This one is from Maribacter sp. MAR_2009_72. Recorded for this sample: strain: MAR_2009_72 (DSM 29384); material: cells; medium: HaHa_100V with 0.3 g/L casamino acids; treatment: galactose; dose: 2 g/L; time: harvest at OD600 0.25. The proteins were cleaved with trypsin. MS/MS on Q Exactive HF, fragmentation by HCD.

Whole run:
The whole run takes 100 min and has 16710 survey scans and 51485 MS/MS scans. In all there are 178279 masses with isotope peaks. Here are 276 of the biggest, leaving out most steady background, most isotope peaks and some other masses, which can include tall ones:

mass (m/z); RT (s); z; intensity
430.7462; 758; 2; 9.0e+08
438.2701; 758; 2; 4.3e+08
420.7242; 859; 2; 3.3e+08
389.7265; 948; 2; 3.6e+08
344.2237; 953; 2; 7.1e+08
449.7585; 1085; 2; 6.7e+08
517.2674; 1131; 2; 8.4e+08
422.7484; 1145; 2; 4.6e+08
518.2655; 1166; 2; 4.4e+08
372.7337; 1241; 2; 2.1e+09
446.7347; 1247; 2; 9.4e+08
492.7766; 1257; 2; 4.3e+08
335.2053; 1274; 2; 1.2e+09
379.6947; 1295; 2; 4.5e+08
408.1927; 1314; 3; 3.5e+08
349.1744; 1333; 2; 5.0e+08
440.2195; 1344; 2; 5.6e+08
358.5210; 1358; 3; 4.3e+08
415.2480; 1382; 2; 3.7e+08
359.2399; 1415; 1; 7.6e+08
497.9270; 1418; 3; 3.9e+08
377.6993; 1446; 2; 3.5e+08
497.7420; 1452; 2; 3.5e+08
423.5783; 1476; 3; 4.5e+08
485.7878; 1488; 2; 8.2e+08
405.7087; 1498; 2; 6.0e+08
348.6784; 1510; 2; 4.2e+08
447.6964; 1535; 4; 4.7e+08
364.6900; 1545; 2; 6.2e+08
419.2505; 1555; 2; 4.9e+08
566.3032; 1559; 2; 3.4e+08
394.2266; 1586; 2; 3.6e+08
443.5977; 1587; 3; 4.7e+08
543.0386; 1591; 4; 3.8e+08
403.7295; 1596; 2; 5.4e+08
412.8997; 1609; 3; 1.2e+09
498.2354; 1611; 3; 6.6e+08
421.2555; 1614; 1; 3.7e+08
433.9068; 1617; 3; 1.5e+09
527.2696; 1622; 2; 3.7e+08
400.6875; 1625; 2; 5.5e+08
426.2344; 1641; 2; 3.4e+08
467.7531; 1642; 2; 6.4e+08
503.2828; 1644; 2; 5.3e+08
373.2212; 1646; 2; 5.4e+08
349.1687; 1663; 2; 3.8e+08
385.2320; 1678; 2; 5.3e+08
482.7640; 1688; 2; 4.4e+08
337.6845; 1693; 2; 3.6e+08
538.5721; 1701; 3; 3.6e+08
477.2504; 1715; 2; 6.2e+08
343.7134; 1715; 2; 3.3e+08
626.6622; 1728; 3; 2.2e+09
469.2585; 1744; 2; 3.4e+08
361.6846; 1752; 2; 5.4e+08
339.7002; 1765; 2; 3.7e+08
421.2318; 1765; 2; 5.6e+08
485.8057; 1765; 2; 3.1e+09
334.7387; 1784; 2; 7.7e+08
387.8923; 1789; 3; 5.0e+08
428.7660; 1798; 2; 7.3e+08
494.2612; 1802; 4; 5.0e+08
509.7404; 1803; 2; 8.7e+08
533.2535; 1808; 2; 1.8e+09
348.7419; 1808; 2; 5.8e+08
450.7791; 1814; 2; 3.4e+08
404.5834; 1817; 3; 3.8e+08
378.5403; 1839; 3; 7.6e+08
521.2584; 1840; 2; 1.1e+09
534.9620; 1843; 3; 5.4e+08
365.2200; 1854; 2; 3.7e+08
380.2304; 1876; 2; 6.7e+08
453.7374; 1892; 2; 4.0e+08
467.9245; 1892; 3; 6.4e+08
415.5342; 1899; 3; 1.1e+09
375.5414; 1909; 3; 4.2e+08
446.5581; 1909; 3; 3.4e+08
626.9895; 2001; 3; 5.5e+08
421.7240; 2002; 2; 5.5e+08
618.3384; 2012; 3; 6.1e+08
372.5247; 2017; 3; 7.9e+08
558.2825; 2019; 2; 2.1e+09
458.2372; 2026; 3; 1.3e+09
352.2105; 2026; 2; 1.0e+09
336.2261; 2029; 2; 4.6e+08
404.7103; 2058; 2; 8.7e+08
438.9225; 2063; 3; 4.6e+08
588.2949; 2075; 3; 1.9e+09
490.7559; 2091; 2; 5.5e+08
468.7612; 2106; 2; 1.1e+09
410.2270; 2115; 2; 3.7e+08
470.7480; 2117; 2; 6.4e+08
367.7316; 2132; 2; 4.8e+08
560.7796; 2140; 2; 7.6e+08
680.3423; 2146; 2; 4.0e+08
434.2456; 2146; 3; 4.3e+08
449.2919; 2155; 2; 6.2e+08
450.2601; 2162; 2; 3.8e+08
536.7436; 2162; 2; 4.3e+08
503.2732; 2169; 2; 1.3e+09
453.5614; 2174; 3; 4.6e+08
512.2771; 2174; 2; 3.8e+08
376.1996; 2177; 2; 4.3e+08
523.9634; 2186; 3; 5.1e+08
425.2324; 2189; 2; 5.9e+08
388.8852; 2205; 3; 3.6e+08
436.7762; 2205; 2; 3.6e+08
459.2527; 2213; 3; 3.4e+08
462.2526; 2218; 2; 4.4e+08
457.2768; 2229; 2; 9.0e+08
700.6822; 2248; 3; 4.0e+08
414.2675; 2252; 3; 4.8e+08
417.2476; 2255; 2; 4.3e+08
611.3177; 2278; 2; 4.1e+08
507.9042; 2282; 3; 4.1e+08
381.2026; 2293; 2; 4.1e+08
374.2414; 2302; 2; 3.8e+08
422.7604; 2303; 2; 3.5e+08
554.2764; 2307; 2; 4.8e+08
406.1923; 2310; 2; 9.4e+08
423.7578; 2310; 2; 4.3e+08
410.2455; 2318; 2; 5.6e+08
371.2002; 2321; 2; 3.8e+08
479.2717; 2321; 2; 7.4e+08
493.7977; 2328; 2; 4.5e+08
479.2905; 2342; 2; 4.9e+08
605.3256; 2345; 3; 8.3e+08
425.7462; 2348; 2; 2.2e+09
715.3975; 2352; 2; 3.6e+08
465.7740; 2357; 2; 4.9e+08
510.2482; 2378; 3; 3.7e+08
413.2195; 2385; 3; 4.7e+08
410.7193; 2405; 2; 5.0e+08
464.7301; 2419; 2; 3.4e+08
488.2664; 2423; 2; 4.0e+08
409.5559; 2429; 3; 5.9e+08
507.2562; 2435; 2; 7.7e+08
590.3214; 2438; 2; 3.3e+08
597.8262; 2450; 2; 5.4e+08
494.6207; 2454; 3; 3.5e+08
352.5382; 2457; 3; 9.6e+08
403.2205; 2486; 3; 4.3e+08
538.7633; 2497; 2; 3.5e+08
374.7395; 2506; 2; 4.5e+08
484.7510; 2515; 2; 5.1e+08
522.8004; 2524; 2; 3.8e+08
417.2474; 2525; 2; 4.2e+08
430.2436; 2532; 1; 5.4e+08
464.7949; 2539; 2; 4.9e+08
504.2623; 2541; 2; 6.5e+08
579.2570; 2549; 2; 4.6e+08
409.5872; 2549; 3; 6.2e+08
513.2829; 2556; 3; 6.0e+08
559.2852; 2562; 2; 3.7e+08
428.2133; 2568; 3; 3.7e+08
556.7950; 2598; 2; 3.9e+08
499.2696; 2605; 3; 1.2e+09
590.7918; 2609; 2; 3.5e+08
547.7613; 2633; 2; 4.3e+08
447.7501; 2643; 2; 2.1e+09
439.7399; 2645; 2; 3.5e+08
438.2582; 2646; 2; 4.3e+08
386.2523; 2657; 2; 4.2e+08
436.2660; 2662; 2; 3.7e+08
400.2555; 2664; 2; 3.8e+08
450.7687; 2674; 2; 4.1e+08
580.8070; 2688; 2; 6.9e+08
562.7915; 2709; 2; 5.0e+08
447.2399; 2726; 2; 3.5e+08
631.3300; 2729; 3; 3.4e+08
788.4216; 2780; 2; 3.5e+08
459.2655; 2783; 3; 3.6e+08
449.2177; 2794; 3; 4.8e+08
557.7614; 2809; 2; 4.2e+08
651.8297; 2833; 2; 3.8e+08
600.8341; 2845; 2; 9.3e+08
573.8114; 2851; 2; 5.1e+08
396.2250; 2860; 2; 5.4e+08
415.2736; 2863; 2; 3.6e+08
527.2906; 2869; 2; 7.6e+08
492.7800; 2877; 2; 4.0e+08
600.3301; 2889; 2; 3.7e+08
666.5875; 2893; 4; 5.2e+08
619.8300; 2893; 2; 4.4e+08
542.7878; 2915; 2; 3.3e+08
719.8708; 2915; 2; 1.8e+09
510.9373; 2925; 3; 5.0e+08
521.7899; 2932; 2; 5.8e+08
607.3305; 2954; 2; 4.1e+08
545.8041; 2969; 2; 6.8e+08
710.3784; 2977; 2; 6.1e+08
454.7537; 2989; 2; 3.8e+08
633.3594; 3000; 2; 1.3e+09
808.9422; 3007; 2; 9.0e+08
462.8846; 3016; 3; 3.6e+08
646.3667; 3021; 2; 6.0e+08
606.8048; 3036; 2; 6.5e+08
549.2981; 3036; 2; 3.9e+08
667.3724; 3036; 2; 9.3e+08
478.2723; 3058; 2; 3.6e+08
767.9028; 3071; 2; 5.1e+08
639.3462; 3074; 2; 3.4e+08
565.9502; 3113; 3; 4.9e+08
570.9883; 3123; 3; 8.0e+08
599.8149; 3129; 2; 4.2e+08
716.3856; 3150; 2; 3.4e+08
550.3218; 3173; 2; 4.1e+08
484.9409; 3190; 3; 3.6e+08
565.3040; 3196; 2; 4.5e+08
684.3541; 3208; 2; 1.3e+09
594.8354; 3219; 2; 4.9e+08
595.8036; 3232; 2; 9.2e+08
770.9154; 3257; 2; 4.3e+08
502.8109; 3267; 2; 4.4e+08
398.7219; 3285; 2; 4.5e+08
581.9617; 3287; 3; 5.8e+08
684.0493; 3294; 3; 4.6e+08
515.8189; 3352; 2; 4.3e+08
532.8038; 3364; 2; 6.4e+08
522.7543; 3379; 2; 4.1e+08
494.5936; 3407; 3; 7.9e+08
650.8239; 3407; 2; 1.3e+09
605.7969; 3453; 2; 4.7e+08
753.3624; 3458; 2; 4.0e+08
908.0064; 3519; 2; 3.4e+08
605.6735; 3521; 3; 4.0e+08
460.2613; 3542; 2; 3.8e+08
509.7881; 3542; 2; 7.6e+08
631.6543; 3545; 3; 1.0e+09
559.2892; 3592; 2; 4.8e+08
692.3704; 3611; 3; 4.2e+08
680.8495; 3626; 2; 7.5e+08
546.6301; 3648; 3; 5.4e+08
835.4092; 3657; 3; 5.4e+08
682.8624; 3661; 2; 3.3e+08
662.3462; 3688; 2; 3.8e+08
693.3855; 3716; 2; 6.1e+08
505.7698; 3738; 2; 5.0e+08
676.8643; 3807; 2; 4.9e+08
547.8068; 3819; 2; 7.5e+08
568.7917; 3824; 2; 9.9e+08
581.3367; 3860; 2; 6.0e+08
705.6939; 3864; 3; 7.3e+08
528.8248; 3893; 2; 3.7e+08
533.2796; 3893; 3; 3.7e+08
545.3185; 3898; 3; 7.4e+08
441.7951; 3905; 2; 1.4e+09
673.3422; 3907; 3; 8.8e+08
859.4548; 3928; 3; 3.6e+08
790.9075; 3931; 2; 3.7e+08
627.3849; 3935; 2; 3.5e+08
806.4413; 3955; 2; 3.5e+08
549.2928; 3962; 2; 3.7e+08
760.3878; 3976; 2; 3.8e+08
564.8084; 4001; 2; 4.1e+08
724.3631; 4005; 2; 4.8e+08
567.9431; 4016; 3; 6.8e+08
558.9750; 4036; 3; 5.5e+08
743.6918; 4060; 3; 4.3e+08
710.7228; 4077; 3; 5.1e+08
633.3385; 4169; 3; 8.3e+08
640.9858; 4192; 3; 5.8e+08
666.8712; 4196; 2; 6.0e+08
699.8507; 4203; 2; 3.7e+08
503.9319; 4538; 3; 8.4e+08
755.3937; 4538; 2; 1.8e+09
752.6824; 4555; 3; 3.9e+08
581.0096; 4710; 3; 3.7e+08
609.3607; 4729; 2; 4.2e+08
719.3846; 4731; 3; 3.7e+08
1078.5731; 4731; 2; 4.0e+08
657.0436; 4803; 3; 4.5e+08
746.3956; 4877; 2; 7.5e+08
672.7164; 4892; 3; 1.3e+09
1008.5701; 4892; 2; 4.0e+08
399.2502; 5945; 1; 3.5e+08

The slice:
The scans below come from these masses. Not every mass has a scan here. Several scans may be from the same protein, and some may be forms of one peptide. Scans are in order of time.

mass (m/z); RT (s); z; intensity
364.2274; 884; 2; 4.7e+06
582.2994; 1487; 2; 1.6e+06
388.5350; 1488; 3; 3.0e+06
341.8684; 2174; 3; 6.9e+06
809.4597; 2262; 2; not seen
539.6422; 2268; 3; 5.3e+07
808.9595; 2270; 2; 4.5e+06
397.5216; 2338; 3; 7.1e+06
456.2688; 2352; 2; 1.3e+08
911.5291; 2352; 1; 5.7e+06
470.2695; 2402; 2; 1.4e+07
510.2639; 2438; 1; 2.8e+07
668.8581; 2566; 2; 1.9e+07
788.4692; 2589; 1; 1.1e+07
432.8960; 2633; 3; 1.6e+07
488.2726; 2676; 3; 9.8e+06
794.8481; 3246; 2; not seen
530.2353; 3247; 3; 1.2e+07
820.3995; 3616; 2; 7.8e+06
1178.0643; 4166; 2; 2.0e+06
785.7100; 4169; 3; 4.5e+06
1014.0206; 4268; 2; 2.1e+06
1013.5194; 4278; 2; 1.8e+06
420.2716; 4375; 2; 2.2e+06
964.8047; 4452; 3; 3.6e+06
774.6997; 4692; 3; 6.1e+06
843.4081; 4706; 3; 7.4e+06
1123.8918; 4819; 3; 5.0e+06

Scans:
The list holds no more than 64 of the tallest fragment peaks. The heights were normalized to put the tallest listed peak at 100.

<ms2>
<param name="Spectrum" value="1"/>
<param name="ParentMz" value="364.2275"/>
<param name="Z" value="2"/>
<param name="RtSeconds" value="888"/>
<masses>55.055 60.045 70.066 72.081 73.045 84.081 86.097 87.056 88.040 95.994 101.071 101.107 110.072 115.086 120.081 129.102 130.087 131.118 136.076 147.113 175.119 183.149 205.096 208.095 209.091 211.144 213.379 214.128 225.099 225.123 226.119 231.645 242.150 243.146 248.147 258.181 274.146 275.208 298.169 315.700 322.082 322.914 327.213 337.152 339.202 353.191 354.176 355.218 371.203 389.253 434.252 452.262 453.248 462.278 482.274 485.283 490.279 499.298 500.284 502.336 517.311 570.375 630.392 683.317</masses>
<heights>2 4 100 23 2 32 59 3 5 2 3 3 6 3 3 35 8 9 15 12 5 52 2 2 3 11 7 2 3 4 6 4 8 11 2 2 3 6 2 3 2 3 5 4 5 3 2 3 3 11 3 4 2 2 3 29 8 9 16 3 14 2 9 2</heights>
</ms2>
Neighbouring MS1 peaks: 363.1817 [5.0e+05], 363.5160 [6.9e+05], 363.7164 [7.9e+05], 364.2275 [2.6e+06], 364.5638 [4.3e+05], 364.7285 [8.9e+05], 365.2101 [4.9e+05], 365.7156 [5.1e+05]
Proposed sequence: none found

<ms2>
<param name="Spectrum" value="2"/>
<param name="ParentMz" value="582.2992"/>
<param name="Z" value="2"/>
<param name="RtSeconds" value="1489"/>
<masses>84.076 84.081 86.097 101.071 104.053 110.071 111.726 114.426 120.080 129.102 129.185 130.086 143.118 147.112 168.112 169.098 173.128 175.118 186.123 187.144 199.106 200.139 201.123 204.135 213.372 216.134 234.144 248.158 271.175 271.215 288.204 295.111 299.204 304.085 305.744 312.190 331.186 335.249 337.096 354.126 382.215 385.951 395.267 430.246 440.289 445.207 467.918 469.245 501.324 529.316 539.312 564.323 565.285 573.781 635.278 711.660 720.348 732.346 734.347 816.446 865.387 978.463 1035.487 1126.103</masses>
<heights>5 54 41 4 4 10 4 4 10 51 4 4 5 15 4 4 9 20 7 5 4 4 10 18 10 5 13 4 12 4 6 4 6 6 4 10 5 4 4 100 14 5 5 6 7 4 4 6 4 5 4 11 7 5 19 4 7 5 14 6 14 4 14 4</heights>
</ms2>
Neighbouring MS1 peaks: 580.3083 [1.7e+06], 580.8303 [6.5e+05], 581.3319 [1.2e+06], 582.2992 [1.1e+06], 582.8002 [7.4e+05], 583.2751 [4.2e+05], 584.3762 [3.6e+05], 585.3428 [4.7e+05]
Proposed sequence: KGIMVMGNEGK [0.99]
Explained peaks: immonium K-NH3 84.08; y(1)-H2O 129.10; immonium L/I 86.10; y(6) 635.28; y(2) 204.14; y(1) 147.11; y(10) 1035.49; y(7) 734.35; y(8) 865.39; b(2) 186.12; b(4) 430.25; b(3) 299.20; p-NH3++ 573.78; b(5) 529.32; y(1)-NH3 130.09; immonium M 104.05; b(2)-NH3 169.10; y(9) 978.46; a(3) 271.22; b(2)-H2O 168.11

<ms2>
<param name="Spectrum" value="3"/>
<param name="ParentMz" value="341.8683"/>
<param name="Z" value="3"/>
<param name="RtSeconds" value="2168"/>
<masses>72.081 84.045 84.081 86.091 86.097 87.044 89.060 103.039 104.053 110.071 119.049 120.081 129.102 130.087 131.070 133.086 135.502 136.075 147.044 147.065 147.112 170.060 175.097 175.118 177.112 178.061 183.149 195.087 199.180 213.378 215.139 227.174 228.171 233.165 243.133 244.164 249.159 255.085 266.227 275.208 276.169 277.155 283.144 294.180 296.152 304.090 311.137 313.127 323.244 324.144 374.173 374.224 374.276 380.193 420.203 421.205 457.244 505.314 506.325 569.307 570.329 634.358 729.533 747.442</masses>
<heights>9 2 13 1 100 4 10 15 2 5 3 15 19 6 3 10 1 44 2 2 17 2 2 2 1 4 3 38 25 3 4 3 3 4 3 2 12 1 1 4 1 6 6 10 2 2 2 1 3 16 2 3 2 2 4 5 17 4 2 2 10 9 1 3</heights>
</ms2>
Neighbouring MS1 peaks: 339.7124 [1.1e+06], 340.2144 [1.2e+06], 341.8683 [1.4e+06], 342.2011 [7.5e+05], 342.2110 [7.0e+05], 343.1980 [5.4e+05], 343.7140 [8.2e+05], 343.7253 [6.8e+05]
Proposed sequence: YIIEMVKK [0.99]
Explained peaks: immonium L/I 86.10; immonium Y 136.08; internal II-CO 199.18; y(1)-H2O 129.10; y(1) 147.11; immonium K-NH3 84.08; a(2) 249.16; immonium V 72.08; y(5) 634.36; b(2) 277.16; y(1)-NH3 130.09; y(2) 275.21; internal IE-CO 215.14; y(4) 505.31; y(6) 747.44; internal II 227.17; y(6)++ 374.22; internal VK 228.17; internal IE 243.13; immonium E-H2O 84.05; internal IEM 374.17; immonium M 104.05; y(3) 374.28

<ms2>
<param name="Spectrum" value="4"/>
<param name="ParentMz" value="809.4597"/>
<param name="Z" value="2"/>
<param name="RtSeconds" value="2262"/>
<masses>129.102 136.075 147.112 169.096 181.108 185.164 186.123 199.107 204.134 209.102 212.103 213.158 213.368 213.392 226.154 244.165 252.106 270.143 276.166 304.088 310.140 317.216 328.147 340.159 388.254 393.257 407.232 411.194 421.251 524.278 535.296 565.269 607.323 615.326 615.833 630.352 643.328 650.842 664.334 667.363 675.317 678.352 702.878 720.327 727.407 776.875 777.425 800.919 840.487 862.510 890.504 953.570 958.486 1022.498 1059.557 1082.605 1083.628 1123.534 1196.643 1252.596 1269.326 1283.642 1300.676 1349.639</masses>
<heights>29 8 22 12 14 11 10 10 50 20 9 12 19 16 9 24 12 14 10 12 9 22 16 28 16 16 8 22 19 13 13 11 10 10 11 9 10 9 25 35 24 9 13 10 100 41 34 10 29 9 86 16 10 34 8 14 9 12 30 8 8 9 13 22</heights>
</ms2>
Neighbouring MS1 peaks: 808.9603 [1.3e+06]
Proposed sequence: VLAHNELLPNQAIGK selected as M+1 [0.99]
Explained peaks: y(7) 727.41; b(8) 890.50; y(2) 204.13; y(12)++ 667.36; b(7) 777.43; y(11) 1196.64; y(1)-H2O 129.10; y(8) 840.49; internal PNQ 340.16; b(6) 664.33; internal PNQA 411.19; y(1) 147.11; y(3) 317.22; internal AH 209.10; b(4) 421.25; a(4) 393.26; y(4) 388.25; y(9) 953.57; y(10) 1082.61; internal AH-CO 181.11; b(12) 1300.68; internal PNQAI 524.28; b(5) 535.30; y(13)++ 702.88; internal HN 252.11; b(2) 213.16; b(11)++ isotope 615.83; a(2) 185.16; b(11)++ 615.33; y(2)-H2O 186.12; b(12)-NH3 1283.64; a(8) 862.51; b(12)++ 650.84; y(6) 630.35; internal PN 212.10

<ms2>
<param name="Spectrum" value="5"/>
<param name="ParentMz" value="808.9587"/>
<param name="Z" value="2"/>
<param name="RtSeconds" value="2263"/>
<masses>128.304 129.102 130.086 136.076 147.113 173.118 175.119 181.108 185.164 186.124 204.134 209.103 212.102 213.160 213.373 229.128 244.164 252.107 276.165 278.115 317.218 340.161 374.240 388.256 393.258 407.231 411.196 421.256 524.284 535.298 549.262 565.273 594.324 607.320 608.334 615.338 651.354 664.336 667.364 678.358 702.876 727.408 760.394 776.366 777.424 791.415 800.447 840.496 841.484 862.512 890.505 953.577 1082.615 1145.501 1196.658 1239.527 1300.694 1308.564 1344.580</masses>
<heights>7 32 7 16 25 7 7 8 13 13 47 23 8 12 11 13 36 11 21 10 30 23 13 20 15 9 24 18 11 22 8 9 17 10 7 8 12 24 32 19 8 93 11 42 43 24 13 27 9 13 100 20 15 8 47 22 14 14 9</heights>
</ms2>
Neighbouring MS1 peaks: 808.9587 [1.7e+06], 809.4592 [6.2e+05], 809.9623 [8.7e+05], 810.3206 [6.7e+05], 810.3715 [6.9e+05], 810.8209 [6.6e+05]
Proposed sequence: VLAHNELLPNQAIGK [0.99]
Explained peaks: b(8) 890.51; y(7) 727.41; y(11) 1196.66; y(2) 204.13; b(7) 777.42; y(1)-H2O 129.10; y(12)++ 667.36; y(3) 317.22; y(8) 840.50; y(1) 147.11; internal PNQA 411.20; b(6) 664.34; internal AH 209.10; internal PNQ 340.16; b(5) 535.30; y(4) 388.26; y(9) 953.58; b(4) 421.26; a(4) 393.26; y(10) 1082.62; b(12) 1300.69; y(2)-H2O 186.12; a(2) 185.16; a(8) 862.51; p-NH3++ 800.45; b(2) 213.16; b(7)-NH3 760.39; internal PNQAI 524.28; internal HN 252.11; internal AH-CO 181.11; b(11)++ 615.34; y(13)++ 702.88; internal PN 212.10; y(1)-NH3 130.09

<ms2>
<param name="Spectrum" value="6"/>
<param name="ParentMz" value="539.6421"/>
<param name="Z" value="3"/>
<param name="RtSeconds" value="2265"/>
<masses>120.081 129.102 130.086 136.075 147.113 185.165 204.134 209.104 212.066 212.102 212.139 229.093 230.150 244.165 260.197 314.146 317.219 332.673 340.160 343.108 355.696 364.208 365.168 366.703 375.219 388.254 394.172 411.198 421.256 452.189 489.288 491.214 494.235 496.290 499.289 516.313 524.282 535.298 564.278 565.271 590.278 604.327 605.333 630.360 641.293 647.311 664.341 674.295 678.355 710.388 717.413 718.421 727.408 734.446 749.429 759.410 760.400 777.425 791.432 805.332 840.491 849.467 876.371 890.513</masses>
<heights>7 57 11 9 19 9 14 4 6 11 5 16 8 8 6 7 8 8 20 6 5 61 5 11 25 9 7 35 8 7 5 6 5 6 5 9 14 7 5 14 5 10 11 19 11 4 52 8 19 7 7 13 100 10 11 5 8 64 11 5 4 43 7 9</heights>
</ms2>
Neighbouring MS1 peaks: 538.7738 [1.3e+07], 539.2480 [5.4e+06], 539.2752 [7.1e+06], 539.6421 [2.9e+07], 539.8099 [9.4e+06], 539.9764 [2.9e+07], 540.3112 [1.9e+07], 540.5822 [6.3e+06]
Same neutral mass as scan 5, in a different charge state and at about the same time. The peaks in common include scan 5's b(7), b(8), y(1), y(2), y(3), y(4), y(7) and y(8).
Proposed sequence: VLAHNELLPNQAIGK [0.99]
Explained peaks: y(7) 727.41; b(7) 777.43; y(7)++ 364.21; y(1)-H2O 129.10; b(6) 664.34; internal PNQA 411.20; internal PNQ 340.16; y(6) 630.36; y(1) 147.11; internal PNQAI 524.28; y(2) 204.13; a(7) 749.43; internal PN 212.10; y(1)-NH3 130.09; b(8) 890.51; y(4) 388.25; a(2) 185.17; y(5) 516.31; b(4) 421.26; b(7)-NH3 760.40; b(6)++ 332.67; y(3) 317.22; b(5) 535.30; internal AHNE 452.19; internal NQA 314.15; y(7)-NH3 710.39; y(7)-NH3++ 355.70; internal HNEL 494.24; y(5)-NH3 499.29; b(7)-H2O 759.41; internal AH 209.10; b(6)-NH3 647.31; y(8) 840.49
Likely co-fragmented peptide: MGDRDVMAVSM(+15.99)YPK (3+, m/z 539.25): y(2) 244.17; y(5) 641.29; b(6) 674.30; b(7) 805.33; b(8) 876.37

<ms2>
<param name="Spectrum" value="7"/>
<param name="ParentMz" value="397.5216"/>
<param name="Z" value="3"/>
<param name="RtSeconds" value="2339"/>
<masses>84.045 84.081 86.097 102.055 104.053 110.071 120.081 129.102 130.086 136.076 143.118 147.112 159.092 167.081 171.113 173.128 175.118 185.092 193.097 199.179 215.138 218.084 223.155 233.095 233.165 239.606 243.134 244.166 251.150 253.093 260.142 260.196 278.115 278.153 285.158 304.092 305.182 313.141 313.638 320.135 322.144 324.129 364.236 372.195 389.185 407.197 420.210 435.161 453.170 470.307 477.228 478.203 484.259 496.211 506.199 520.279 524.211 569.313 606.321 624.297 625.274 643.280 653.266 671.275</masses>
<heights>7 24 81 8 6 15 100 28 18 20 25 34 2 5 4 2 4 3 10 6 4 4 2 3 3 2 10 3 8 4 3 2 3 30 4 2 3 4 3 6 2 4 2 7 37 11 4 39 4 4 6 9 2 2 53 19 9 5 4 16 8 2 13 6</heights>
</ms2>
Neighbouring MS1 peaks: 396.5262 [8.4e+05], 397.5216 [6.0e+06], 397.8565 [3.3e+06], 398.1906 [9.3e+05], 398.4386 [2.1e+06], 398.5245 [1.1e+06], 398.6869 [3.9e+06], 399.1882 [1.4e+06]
Proposed sequence: EAHDAFLEMK [0.85] / EAHDAFIEMK [0.15]
Explained peaks under the best match: immonium F 120.08; immonium L/I 86.10; b(5)-H2O 506.20; b(4)-H2O 435.16; y(3)-H2O 389.19; y(1) 147.11; y(2) 278.15; y(1)-H2O 129.10; immonium K-NH3 84.08; y(4) 520.28; y(1)-NH3 130.09; immonium H 110.07; b(6)-H2O 653.27; y(3) 407.20; internal LE 243.13; b(5) 524.21; a(1) 102.06; immonium E-H2O 84.05; b(6) 671.28; immonium M 104.05; b(3)-H2O 320.14; internal LE-CO 215.14; b(4) 453.17; b(4)-H2O++ 218.08; internal AHD 324.13; internal HD 253.09; y(2)-H2O 260.14; a(6) 643.28; a(5) 496.21

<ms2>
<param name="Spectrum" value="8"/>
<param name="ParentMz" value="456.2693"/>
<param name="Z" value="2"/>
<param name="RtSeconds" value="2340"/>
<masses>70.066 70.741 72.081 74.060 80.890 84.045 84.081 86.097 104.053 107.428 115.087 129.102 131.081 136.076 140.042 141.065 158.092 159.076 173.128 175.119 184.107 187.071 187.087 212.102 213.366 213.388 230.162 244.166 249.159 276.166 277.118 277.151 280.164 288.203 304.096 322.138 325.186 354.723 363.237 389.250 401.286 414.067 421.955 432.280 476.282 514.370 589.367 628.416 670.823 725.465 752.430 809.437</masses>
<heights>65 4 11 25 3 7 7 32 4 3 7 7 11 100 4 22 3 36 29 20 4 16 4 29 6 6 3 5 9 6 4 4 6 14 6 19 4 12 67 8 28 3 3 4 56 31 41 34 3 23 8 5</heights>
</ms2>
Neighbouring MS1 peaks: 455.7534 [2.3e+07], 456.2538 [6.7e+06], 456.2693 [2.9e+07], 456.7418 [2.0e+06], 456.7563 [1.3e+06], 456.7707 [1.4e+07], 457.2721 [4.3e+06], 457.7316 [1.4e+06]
Proposed sequence: ADPNILIR [0.99]
Explained peaks: y(6)++ 363.24; immonium P 70.07; a(2) 159.08; y(5) 628.42; immonium L/I 86.10; y(4) 514.37; internal PN 212.10; y(3) 401.29; y(6) 725.47; y(1) 175.12; b(2) 187.07; y(2) 288.20; y(6)-NH3++ 354.72; internal PNI 325.19; internal PN-CO 184.11; y(1)-NH3 158.09
Likely co-fragmented peptide: TGYLSLTR (2+, m/z 455.75): y(2) 276.17; b(3) 322.14; y(3) 389.25; y(4) 476.28; y(5) 589.37; y(6) 752.43

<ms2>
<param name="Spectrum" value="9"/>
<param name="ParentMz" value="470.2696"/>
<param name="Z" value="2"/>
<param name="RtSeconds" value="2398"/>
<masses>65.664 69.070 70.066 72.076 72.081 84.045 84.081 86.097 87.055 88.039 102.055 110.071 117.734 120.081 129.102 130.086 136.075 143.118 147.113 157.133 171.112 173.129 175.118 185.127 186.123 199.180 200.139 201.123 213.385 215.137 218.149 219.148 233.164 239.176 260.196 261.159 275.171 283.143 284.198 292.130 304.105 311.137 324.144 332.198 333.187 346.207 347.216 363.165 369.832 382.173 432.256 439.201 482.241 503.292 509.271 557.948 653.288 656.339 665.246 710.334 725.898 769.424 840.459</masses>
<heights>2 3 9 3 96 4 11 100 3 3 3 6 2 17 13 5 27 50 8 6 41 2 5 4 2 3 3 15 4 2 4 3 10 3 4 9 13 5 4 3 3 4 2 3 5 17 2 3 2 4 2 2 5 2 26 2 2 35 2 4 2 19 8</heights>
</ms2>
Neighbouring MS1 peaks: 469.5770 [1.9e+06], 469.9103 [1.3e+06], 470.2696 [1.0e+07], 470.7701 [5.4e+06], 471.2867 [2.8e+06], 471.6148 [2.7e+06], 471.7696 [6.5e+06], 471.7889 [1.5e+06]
Proposed sequence: VAIFYAGAK [0.99]
Explained peaks: immonium L/I 86.10; immonium V 72.08; a(2) 143.12; b(2) 171.11; y(6) 656.34; immonium Y 136.08; y(5) 509.27; y(7) 769.42; immonium F 120.08; y(4) 346.21; y(2)-NH3 201.12; y(3) 275.17; y(1)-H2O 129.10; immonium K-NH3 84.08; internal IF-CO 233.16; internal IF 261.16; y(1) 147.11; y(8) 840.46; internal AI-CO 157.13; y(1)-NH3 130.09; internal FY-CO 283.14; internal FYA 382.17; y(2) 218.15; internal FY 311.14; internal AI 185.13; b(3) 284.20; internal YAG 292.13; y(2)-H2O 200.14; internal YAGA 363.17; internal AIF 332.20

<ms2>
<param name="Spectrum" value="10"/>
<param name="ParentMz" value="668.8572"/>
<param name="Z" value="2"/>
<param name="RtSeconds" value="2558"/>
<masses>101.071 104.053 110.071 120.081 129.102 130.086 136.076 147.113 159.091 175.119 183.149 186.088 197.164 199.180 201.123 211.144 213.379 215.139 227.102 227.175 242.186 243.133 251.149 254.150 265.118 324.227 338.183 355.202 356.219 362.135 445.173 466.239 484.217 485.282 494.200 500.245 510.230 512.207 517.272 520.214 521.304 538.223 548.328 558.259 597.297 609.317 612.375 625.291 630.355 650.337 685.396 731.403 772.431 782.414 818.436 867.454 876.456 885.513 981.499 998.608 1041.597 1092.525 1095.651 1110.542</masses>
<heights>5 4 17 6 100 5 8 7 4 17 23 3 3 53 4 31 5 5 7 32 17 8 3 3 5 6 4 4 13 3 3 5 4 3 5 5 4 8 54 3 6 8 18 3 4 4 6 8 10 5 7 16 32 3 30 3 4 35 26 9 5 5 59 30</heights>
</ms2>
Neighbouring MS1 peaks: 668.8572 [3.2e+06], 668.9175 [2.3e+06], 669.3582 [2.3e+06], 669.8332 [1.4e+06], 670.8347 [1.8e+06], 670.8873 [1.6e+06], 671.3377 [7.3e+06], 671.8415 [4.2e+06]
Proposed sequence: IIEYSTIPGTSR [0.99]
Explained peaks: y(5) 517.27; a(2) 199.18; b(2) 227.18; y(8) 818.44; y(10) 1110.54; y(9) 981.50; y(1) 175.12; y(7) 731.40; b(3) 356.22; y(6) 630.36; immonium Y 136.08; y(5)-NH3 500.25; y(10)-H2O 1092.53

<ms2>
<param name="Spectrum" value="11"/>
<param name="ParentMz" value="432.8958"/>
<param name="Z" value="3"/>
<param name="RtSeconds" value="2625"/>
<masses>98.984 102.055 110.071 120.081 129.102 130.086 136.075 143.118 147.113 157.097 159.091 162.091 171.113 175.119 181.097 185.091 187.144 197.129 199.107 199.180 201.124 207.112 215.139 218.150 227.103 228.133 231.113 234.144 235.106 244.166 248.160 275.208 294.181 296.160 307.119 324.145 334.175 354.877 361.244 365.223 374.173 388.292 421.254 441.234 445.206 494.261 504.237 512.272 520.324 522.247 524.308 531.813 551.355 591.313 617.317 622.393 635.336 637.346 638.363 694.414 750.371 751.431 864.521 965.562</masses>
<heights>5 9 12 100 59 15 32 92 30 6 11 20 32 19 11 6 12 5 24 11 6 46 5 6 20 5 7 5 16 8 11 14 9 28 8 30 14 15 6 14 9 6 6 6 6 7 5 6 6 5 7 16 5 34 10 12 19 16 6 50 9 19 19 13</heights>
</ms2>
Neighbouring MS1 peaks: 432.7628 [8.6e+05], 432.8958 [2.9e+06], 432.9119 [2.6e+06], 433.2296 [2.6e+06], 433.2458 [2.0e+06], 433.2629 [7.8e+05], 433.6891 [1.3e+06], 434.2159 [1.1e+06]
Proposed sequence: WHPTLAPEFAK [0.99]
Explained peaks: immonium F 120.08; y(1)-H2O 129.10; y(5) 591.31; b(2) 324.15; y(1) 147.11; y(5)++ 296.16; b(5) 635.34; y(1)-NH3 130.09; y(3) 365.22; immonium H 110.07; immonium W 159.09; b(5)-H2O 617.32; internal PEF 374.17; immonium E 102.06; y(4) 494.26; y(2)-NH3 201.12; internal APEF 445.21; y(2) 218.15; b(4)-H2O 504.24; b(4) 522.25
Likely co-fragmented peptide: FSPTIEAYIKK (3+, m/z 432.91): b(2) 235.11; y(2) 275.21; y(3) 388.29; y(4) 551.36; y(5) 622.39; y(6) 751.43; y(7) 864.52; y(8) 965.56

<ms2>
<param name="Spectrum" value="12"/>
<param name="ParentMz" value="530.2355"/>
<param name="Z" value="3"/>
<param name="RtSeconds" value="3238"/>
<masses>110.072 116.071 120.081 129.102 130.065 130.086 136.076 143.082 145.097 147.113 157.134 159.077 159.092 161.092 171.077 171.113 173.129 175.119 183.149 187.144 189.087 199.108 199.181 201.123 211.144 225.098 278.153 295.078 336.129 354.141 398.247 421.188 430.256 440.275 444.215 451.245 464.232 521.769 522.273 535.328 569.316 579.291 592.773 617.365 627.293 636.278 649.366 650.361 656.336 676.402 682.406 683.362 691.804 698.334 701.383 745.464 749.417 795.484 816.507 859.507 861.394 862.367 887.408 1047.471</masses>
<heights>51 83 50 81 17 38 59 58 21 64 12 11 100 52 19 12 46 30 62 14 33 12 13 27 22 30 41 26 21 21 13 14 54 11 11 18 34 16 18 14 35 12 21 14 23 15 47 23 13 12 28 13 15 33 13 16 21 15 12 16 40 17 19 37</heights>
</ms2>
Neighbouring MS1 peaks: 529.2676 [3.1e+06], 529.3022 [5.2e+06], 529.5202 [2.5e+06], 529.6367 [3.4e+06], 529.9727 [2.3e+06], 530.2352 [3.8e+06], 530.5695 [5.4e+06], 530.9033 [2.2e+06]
Proposed sequence: STESHWYAYWMK [0.99]
Explained peaks: immonium W 159.09; y(1)-H2O 129.10; y(1) 147.11; immonium Y 136.08; a(2) 161.09; immonium H 110.07; y(2) 278.15; y(6) 861.39; y(1)-NH3 130.09; y(7) 1047.47; y(3) 464.23; b(2) 189.09; y(5) 698.33; y(4) 627.29; internal ESH 354.14; internal ESH-H2O 336.13; y(8)++ 592.77; b(2)-H2O 171.08; y(10)-H2O++ 691.80; y(9)++ 636.28; internal WYA 421.19

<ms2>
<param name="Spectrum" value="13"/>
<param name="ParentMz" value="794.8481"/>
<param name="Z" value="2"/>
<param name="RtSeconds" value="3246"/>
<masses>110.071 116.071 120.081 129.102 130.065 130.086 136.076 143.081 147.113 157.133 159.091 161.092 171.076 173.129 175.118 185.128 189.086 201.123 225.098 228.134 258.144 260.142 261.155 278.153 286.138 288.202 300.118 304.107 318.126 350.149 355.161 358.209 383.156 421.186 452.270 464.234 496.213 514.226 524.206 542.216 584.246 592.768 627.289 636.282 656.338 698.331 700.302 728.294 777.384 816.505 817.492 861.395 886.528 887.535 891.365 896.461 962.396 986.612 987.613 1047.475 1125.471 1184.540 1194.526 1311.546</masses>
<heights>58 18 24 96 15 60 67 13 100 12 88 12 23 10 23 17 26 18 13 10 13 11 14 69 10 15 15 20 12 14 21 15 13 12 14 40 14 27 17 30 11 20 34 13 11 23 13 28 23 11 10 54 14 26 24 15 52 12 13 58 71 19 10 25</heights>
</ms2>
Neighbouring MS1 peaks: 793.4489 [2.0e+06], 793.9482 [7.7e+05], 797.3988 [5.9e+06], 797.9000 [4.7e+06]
Same neutral mass as scan 12, in a different charge state and at about the same time. Shared peaks include scan 12's y(2), y(3), y(4), y(5), y(6), y(7), y(8)++ and y(9)++.
Proposed sequence: STESHWYAYWMK [0.99]
Explained peaks: y(1) 147.11; y(1)-H2O 129.10; immonium W 159.09; b(9) 1125.47; y(2) 278.15; immonium Y 136.08; y(1)-NH3 130.09; immonium H 110.07; y(7) 1047.48; y(6) 861.40; b(8) 962.40; y(3) 464.23; y(4) 627.29; b(5) 542.22; b(6) 728.29; a(5) 514.23; b(2) 189.09; b(10) 1311.55; b(7) 891.37; b(2)-H2O 171.08; y(5) 698.33; y(8)++ 592.77; y(8) 1184.54; b(5)-H2O 524.21; b(3)-H2O 300.12; internal WY 350.15; internal SH 225.10; a(6) 700.30; y(9)++ 636.28; a(2) 161.09; internal WYA 421.19; b(3) 318.13; internal WYAY 584.25; y(2)-H2O 260.14

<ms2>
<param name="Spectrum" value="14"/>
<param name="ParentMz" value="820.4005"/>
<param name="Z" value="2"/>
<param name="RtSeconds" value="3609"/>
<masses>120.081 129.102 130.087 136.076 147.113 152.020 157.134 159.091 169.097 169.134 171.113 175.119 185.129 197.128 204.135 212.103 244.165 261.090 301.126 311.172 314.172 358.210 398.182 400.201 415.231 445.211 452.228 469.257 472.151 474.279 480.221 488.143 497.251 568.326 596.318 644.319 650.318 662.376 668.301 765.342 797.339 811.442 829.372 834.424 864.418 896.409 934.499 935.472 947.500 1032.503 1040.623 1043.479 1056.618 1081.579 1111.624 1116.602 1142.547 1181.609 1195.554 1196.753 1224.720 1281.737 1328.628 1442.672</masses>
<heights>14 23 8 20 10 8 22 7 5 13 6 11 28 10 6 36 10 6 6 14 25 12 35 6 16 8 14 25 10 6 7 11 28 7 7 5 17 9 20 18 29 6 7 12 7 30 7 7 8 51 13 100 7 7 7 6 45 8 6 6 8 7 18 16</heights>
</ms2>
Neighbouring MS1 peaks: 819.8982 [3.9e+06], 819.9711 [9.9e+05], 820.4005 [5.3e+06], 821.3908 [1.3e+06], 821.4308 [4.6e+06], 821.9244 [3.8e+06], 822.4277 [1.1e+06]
Proposed sequence: VPNWVFVESENYR selected as M+1 [0.99]
Explained peaks: y(8) 1043.48; y(9) 1142.55; internal PN 212.10; internal PNW 398.18; y(7) 896.41; y(6) 797.34; b(4) 497.25; a(4) 469.26; y(5) 668.30; immonium Y 136.08; y(10) 1328.63; y(11) 1442.67; y(3) 452.23; immonium F 120.08; b(3) 311.17; a(2) 169.13; y(1) 175.12; b(2) 197.13; a(5) 568.33; b(4)-NH3 480.22; immonium W 159.09; b(5) 596.32; internal NWV 400.20; internal PNWVF 644.32

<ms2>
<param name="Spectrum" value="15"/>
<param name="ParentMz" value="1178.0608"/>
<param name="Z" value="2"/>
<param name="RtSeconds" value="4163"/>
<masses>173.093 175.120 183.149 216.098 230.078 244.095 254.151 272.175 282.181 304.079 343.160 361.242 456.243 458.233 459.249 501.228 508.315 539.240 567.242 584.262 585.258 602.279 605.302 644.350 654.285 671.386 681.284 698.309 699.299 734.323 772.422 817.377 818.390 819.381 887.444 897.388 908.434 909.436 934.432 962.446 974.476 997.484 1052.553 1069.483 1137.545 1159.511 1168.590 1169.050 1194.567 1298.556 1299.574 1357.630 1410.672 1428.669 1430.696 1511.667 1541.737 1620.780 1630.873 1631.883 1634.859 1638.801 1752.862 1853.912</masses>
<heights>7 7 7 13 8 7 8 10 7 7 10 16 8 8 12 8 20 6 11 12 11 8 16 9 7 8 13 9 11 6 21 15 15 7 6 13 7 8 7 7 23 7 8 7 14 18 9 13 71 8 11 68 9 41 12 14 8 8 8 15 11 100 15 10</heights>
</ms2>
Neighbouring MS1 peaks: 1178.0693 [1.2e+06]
Proposed sequence: ATVDNTNPLAYGYSDTYFTLK selected as M+1 [0.99]
Explained peaks: y(14) 1638.80; y(10) 1194.57; y(11) 1357.63; y(12) 1428.67; y(8) 974.48; y(6) 772.42; y(4) 508.32; y(3) 361.24; y(15) 1752.86; y(9) 1137.55; p-NH3++ 1169.05; internal NT 216.10; b(6)-H2O 584.26; b(7)-NH3 699.30; b(6)-NH3 585.26; y(16) 1853.91; y(12)-H2O 1410.67; b(7)-H2O 698.31; y(14)-H2O 1620.78; y(13) 1541.74; b(9)-NH3 909.44; b(6) 602.28; b(3)-H2O 254.15; b(5) 501.23; internal DN 230.08; y(5) 671.39; b(9)-H2O 908.43; internal PLA 282.18; b(10) 997.48; b(2) 173.09; y(7) 887.44

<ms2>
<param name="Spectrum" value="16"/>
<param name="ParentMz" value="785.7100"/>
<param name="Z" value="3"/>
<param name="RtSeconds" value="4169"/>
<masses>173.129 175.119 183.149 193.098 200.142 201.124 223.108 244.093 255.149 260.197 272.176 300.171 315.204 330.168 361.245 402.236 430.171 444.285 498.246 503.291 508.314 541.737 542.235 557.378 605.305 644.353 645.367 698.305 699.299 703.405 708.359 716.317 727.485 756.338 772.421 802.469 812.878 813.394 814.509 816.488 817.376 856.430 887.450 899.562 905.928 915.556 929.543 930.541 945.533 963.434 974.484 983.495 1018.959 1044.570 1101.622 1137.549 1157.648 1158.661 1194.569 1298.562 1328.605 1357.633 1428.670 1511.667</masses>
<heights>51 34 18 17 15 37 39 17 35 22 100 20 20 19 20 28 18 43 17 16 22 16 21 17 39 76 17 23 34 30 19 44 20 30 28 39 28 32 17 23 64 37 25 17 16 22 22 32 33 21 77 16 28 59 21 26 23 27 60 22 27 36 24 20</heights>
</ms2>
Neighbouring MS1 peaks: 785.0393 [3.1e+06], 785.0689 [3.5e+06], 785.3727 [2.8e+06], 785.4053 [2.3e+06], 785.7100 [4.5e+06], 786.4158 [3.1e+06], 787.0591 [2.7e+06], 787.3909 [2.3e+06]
Proposed sequence: ATVDNTNPLAYGYSDTYFTLK selected as M+1 [0.98]
Explained peaks: y(8) 974.48; y(10) 1194.57; b(7) 716.32; y(11) 1357.63; b(7)-NH3 699.30; y(6) 772.42; y(9) 1137.55; y(7) 887.45; y(12) 1428.67; b(7)-H2O 698.31; y(2) 260.20; y(4) 508.31; y(3) 361.25

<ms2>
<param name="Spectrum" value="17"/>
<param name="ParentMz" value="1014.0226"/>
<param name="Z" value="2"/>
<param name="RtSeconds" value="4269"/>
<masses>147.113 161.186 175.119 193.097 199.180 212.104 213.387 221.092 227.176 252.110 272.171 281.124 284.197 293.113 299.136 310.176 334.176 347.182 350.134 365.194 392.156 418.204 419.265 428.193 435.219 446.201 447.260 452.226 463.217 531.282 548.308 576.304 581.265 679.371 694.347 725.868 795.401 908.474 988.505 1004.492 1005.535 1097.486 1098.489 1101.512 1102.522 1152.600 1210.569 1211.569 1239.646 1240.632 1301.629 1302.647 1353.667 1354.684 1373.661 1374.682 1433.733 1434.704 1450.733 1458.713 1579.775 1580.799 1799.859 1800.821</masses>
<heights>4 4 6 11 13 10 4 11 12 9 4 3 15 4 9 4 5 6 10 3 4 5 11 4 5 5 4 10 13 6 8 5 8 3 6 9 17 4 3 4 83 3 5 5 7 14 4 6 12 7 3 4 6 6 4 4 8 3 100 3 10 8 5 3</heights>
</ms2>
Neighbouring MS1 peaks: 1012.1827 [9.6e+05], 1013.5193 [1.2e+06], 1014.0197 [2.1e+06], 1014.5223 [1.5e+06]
Proposed sequence: LLGYEPNSFPITLENYR selected as M+1 [0.99]
Explained peaks: y(12) 1450.73; y(8) 1005.54; y(6) 795.40; b(3) 284.20; y(9) 1152.60; a(2) 199.18; internal LGYE 463.22; b(2) 227.18; y(10) 1239.65; a(4) 419.27; internal GY 221.09; internal GY-CO 193.10; y(13) 1579.78; internal GYE 350.13; internal PN 212.10; y(3) 452.23; y(12)++ 725.87; internal PNS 299.14; y(4) 581.27; a(5) 548.31; b(10)-NH3 isotope 1102.52; y(5) 694.35; y(11) 1353.67; y(1) 175.12; b(10)-NH3 1101.51; y(15) 1799.86; b(5) 576.30; internal PNSF 446.20; internal LGY 334.18; internal YE 293.11; y(7) 908.47; b(4) 447.26; internal PNS-H2O 281.12; y(8)-NH3 988.51

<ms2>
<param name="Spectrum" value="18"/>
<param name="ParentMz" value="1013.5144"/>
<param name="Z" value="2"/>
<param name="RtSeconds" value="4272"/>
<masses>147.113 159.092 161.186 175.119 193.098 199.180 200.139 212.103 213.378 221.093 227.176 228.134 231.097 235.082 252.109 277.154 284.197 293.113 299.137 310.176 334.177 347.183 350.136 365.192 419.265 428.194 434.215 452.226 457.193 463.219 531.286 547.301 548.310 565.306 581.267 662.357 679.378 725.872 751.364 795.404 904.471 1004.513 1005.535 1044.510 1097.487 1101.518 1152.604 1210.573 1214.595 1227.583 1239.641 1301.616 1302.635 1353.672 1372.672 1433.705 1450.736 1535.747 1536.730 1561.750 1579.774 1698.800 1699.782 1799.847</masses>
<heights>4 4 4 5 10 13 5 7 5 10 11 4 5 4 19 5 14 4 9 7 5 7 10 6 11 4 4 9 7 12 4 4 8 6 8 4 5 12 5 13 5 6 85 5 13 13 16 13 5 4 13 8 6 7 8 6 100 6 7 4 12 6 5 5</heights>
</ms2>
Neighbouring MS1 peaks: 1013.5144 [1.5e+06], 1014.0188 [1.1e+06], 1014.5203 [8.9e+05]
Proposed sequence: LLGYEPNSFPITLENYR [0.99]
Explained peaks: y(12) 1450.74; y(8) 1005.54; y(9) 1152.60; b(3) 284.20; a(2) 199.18; b(10)-NH3 1101.52; y(10) 1239.64; y(6) 795.40; y(13) 1579.77; internal LGYE 463.22; y(12)++ 725.87; b(2) 227.18; internal GY-CO 193.10; internal GYE 350.14; internal GY 221.09; y(3) 452.23; internal PNS 299.14; y(4) 581.27; y(11) 1353.67; internal PN 212.10; y(12)-NH3 1433.71; p-H2O++ 1004.51; y(1) 175.12; y(15) 1799.85; internal LGY 334.18; y(3)-H2O 434.22; y(13)-H2O 1561.75; internal YE 293.11

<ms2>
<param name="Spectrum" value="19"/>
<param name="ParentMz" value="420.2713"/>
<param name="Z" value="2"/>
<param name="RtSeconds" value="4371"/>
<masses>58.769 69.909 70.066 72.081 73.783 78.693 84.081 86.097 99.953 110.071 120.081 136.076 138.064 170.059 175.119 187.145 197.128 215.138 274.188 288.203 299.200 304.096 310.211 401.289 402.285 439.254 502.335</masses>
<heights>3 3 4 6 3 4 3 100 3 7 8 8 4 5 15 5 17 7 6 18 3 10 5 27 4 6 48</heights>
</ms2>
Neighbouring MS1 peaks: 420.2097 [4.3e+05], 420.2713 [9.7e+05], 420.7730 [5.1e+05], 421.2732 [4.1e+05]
Proposed sequence: VPIEILR [0.98]
Explained peaks: immonium L/I 86.10; y(3) 401.29; y(2) 288.20; b(2) 197.13; y(1) 175.12; b(4) 439.25; immonium V 72.08; b(3) 310.21; immonium P 70.07

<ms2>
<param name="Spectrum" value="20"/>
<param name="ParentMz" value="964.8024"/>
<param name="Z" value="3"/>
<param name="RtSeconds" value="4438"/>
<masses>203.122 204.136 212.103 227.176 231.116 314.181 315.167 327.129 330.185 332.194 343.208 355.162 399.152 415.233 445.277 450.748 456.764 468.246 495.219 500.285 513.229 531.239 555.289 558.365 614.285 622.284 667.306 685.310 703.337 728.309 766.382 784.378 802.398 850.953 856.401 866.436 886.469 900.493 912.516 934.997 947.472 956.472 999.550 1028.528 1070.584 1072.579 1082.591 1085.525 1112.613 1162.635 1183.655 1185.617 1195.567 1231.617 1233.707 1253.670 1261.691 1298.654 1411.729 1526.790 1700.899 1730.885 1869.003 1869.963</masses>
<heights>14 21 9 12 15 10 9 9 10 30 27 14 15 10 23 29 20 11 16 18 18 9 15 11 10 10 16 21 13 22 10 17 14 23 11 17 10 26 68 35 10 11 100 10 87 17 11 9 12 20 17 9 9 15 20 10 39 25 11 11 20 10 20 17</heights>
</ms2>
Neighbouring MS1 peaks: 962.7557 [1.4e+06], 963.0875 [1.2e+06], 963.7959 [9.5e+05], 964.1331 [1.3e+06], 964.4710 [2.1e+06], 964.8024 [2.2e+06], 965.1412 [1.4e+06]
Proposed sequence: none found

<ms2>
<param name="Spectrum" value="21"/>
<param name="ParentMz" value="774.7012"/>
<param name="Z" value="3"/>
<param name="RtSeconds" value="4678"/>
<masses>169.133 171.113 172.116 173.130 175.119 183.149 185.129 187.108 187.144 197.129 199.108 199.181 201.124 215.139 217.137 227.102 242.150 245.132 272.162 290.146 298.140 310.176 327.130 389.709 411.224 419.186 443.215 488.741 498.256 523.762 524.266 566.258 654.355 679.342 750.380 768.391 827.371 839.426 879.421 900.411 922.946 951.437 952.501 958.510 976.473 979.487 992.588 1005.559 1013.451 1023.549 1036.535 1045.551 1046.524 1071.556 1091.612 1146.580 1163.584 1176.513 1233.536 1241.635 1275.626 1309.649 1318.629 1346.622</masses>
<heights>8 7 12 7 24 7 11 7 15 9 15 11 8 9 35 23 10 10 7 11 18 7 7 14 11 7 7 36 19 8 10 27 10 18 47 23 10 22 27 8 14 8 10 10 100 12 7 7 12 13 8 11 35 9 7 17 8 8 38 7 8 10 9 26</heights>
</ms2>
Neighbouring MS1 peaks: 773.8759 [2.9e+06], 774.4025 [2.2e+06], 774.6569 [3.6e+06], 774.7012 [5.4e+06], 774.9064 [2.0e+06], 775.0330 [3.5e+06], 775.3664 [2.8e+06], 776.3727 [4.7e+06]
Proposed sequence: AGLTSMEHWYGLPEALFEDR [0.99]
Explained peaks: y(8) 976.47; y(6) 750.38; b(11) 1233.54; y(8)++ 488.74; y(4) 566.26; y(7) 879.42; b(12) 1346.62; y(1) 175.12; internal PE 227.10; y(5) 679.34; internal PEA 298.14; y(10) 1146.58; internal PE-CO 199.11; internal LT-CO 187.14; b(9) 1013.45; internal LPEA 411.22; internal AL 185.13; y(2) 290.15; y(11) 1309.65; b(3) 242.15; b(8) 827.37; internal LT 215.14; y(9)-H2O 1071.56; a(12) 1318.63; internal LT-H2O 197.13; b(10) 1176.51; internal GLT 272.16; y(3) 419.19; internal GL 171.11

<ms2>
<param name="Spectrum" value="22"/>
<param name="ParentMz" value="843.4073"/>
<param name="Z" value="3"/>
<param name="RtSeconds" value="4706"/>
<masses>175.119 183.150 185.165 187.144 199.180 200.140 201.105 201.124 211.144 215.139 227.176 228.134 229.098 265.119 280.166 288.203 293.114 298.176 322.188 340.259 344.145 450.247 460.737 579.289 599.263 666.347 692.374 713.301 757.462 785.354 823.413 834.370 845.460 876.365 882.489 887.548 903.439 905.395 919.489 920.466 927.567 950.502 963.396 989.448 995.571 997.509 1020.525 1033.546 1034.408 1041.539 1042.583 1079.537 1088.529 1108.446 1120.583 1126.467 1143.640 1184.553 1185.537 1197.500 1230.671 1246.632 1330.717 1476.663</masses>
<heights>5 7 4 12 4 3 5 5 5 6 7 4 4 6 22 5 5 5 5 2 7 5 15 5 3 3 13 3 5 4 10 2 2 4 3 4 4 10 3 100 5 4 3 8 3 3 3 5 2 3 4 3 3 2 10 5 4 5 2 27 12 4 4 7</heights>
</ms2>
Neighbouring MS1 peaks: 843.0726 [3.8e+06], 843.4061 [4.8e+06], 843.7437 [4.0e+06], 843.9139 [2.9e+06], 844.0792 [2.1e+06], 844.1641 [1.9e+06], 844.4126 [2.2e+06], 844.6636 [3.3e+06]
Proposed sequence: YEPWHYSYAPLSIPMLEQFR selected as M+1 [0.99]
Explained peaks: y(7) 920.47; b(9) 1197.50; internal PLS-H2O 280.17; y(7)++ 460.74; y(5) 692.37; y(9) 1120.58; y(6) 823.41; internal PL-CO 183.15; b(12)-H2O 1476.66; a(2) 265.12; y(4) 579.29; internal PLS 298.18; y(8) 1033.55; internal PL 211.14; b(8) 1126.47; y(1) 175.12; y(2) 322.19; b(2) 293.11; y(3) 450.25; internal LS 201.12; b(6) 876.37; y(7)-NH3 903.44; y(11) 1330.72; b(5) 713.30; b(7) 963.40; b(8)-H2O 1108.45

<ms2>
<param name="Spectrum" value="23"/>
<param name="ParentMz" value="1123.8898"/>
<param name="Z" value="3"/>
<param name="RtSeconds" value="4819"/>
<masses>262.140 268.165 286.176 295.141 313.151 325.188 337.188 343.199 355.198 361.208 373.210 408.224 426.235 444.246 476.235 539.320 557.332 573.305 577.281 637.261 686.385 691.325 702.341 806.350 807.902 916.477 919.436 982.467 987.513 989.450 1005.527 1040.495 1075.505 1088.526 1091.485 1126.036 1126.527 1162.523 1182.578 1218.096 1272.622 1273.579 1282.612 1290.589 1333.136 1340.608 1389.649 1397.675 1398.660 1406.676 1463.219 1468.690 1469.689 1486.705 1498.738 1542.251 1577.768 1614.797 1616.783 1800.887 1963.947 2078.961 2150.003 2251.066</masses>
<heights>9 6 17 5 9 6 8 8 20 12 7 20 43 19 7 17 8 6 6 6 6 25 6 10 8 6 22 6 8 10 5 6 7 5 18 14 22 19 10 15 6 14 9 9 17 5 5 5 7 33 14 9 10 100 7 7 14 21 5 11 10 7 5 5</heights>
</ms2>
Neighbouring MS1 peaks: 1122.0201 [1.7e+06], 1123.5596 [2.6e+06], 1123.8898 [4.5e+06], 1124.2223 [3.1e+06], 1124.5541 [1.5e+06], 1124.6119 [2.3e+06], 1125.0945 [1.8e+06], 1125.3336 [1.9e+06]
Proposed sequence: TIASAIFTEALTADYWKPVQAGDLDNTDVDK selected as M+1 [0.99]
Explained peaks: y(14) 1486.71; b(5)-H2O 426.24; y(25)++ 1406.68; y(6) 691.33; y(8) 919.44; y(15) 1614.80; b(4)-H2O 355.20; b(5) 444.25; y(11) 1162.52; y(10) 1091.49; b(3) 286.18; y(24)++ 1333.14; b(6)-H2O 539.32; y(22)++ 1218.10; y(20)++ 1126.04; y(29)++ 1577.77; y(26)++ 1463.22; y(3) 361.21; y(16) 1800.89; y(7) 806.35; y(14)-NH3 1469.69; y(21)++ 1182.58; y(17) 1963.95; y(14)-H2O 1468.69; y(2) 262.14; y(23)++ 1282.61; y(12) 1290.59; y(15)++ 807.90; y(3)-H2O 343.20; b(6) 557.33; b(10)-H2O 987.51; y(27)++ 1498.74; y(18) 2078.96; y(4) 476.24; y(19)++ 1075.51; y(28)++ 1542.25; b(4) 373.21; y(5) 577.28; b(7)-H2O 686.39; b(3)-H2O 268.17; b(9)-H2O 916.48; y(17)++ 982.47; internal PVQ 325.19; y(25)-H2O++ 1397.68; y(20) 2251.07; b(10) 1005.53; y(13) 1389.65; y(19) 2150.00

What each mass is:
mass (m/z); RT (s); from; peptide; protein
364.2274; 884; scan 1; unassigned; -
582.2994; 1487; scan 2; KGIMVMGNEGK; -
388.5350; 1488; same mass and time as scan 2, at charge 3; KGIMVMGNEGK; -
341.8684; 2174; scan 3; YIIEMVKK; -
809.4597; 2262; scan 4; VLAHNELLPNQAIGK selected as M+1; -
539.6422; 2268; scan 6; VLAHNELLPNQAIGK; -
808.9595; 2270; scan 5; VLAHNELLPNQAIGK; -
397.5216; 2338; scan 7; EAHDAFLEMK; D-alanyl-D-alanine carboxypeptidase (A0A1H4JER5)
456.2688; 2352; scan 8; ADPNILIR; -
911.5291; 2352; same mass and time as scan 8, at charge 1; ADPNILIR; -
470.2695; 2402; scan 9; VAIFYAGAK; -
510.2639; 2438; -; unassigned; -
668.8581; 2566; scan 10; IIEYSTIPGTSR; D-alanyl-D-alanine carboxypeptidase (A0A1H4JER5)
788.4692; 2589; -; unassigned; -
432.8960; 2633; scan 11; WHPTLAPEFAK; -
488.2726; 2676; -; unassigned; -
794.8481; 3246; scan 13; STESHWYAYWMK; -
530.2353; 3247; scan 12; STESHWYAYWMK; -
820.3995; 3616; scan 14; VPNWVFVESENYR selected as M+1; -
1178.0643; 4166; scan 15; ATVDNTNPLAYGYSDTYFTLK selected as M+1; -
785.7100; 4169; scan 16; ATVDNTNPLAYGYSDTYFTLK selected as M+1; -
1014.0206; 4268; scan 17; LLGYEPNSFPITLENYR selected as M+1; -
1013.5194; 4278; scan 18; LLGYEPNSFPITLENYR; -
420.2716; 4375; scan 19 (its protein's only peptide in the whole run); VPIEILR; Uncharacterized protein (A0ABU7IXY2) (rests on one peptide)
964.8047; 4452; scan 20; unassigned; -
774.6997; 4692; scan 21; AGLTSMEHWYGLPEALFEDR; -
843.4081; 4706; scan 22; YEPWHYSYAPLSIPMLEQFR selected as M+1; D-alanyl-D-alanine carboxypeptidase (A0A1H4JER5)
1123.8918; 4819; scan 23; TIASAIFTEALTADYWKPVQAGDLDNTDVDK selected as M+1; -

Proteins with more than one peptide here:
- Scans 7, 10 and 22: 3 peptides of D-alanyl-D-alanine carboxypeptidase (SAMN05192540_0290, A0A1H4JER5, Maribacter dokdonensis). These scans cover residues 54-63, 111-122 and 185-204 of its 244 residues.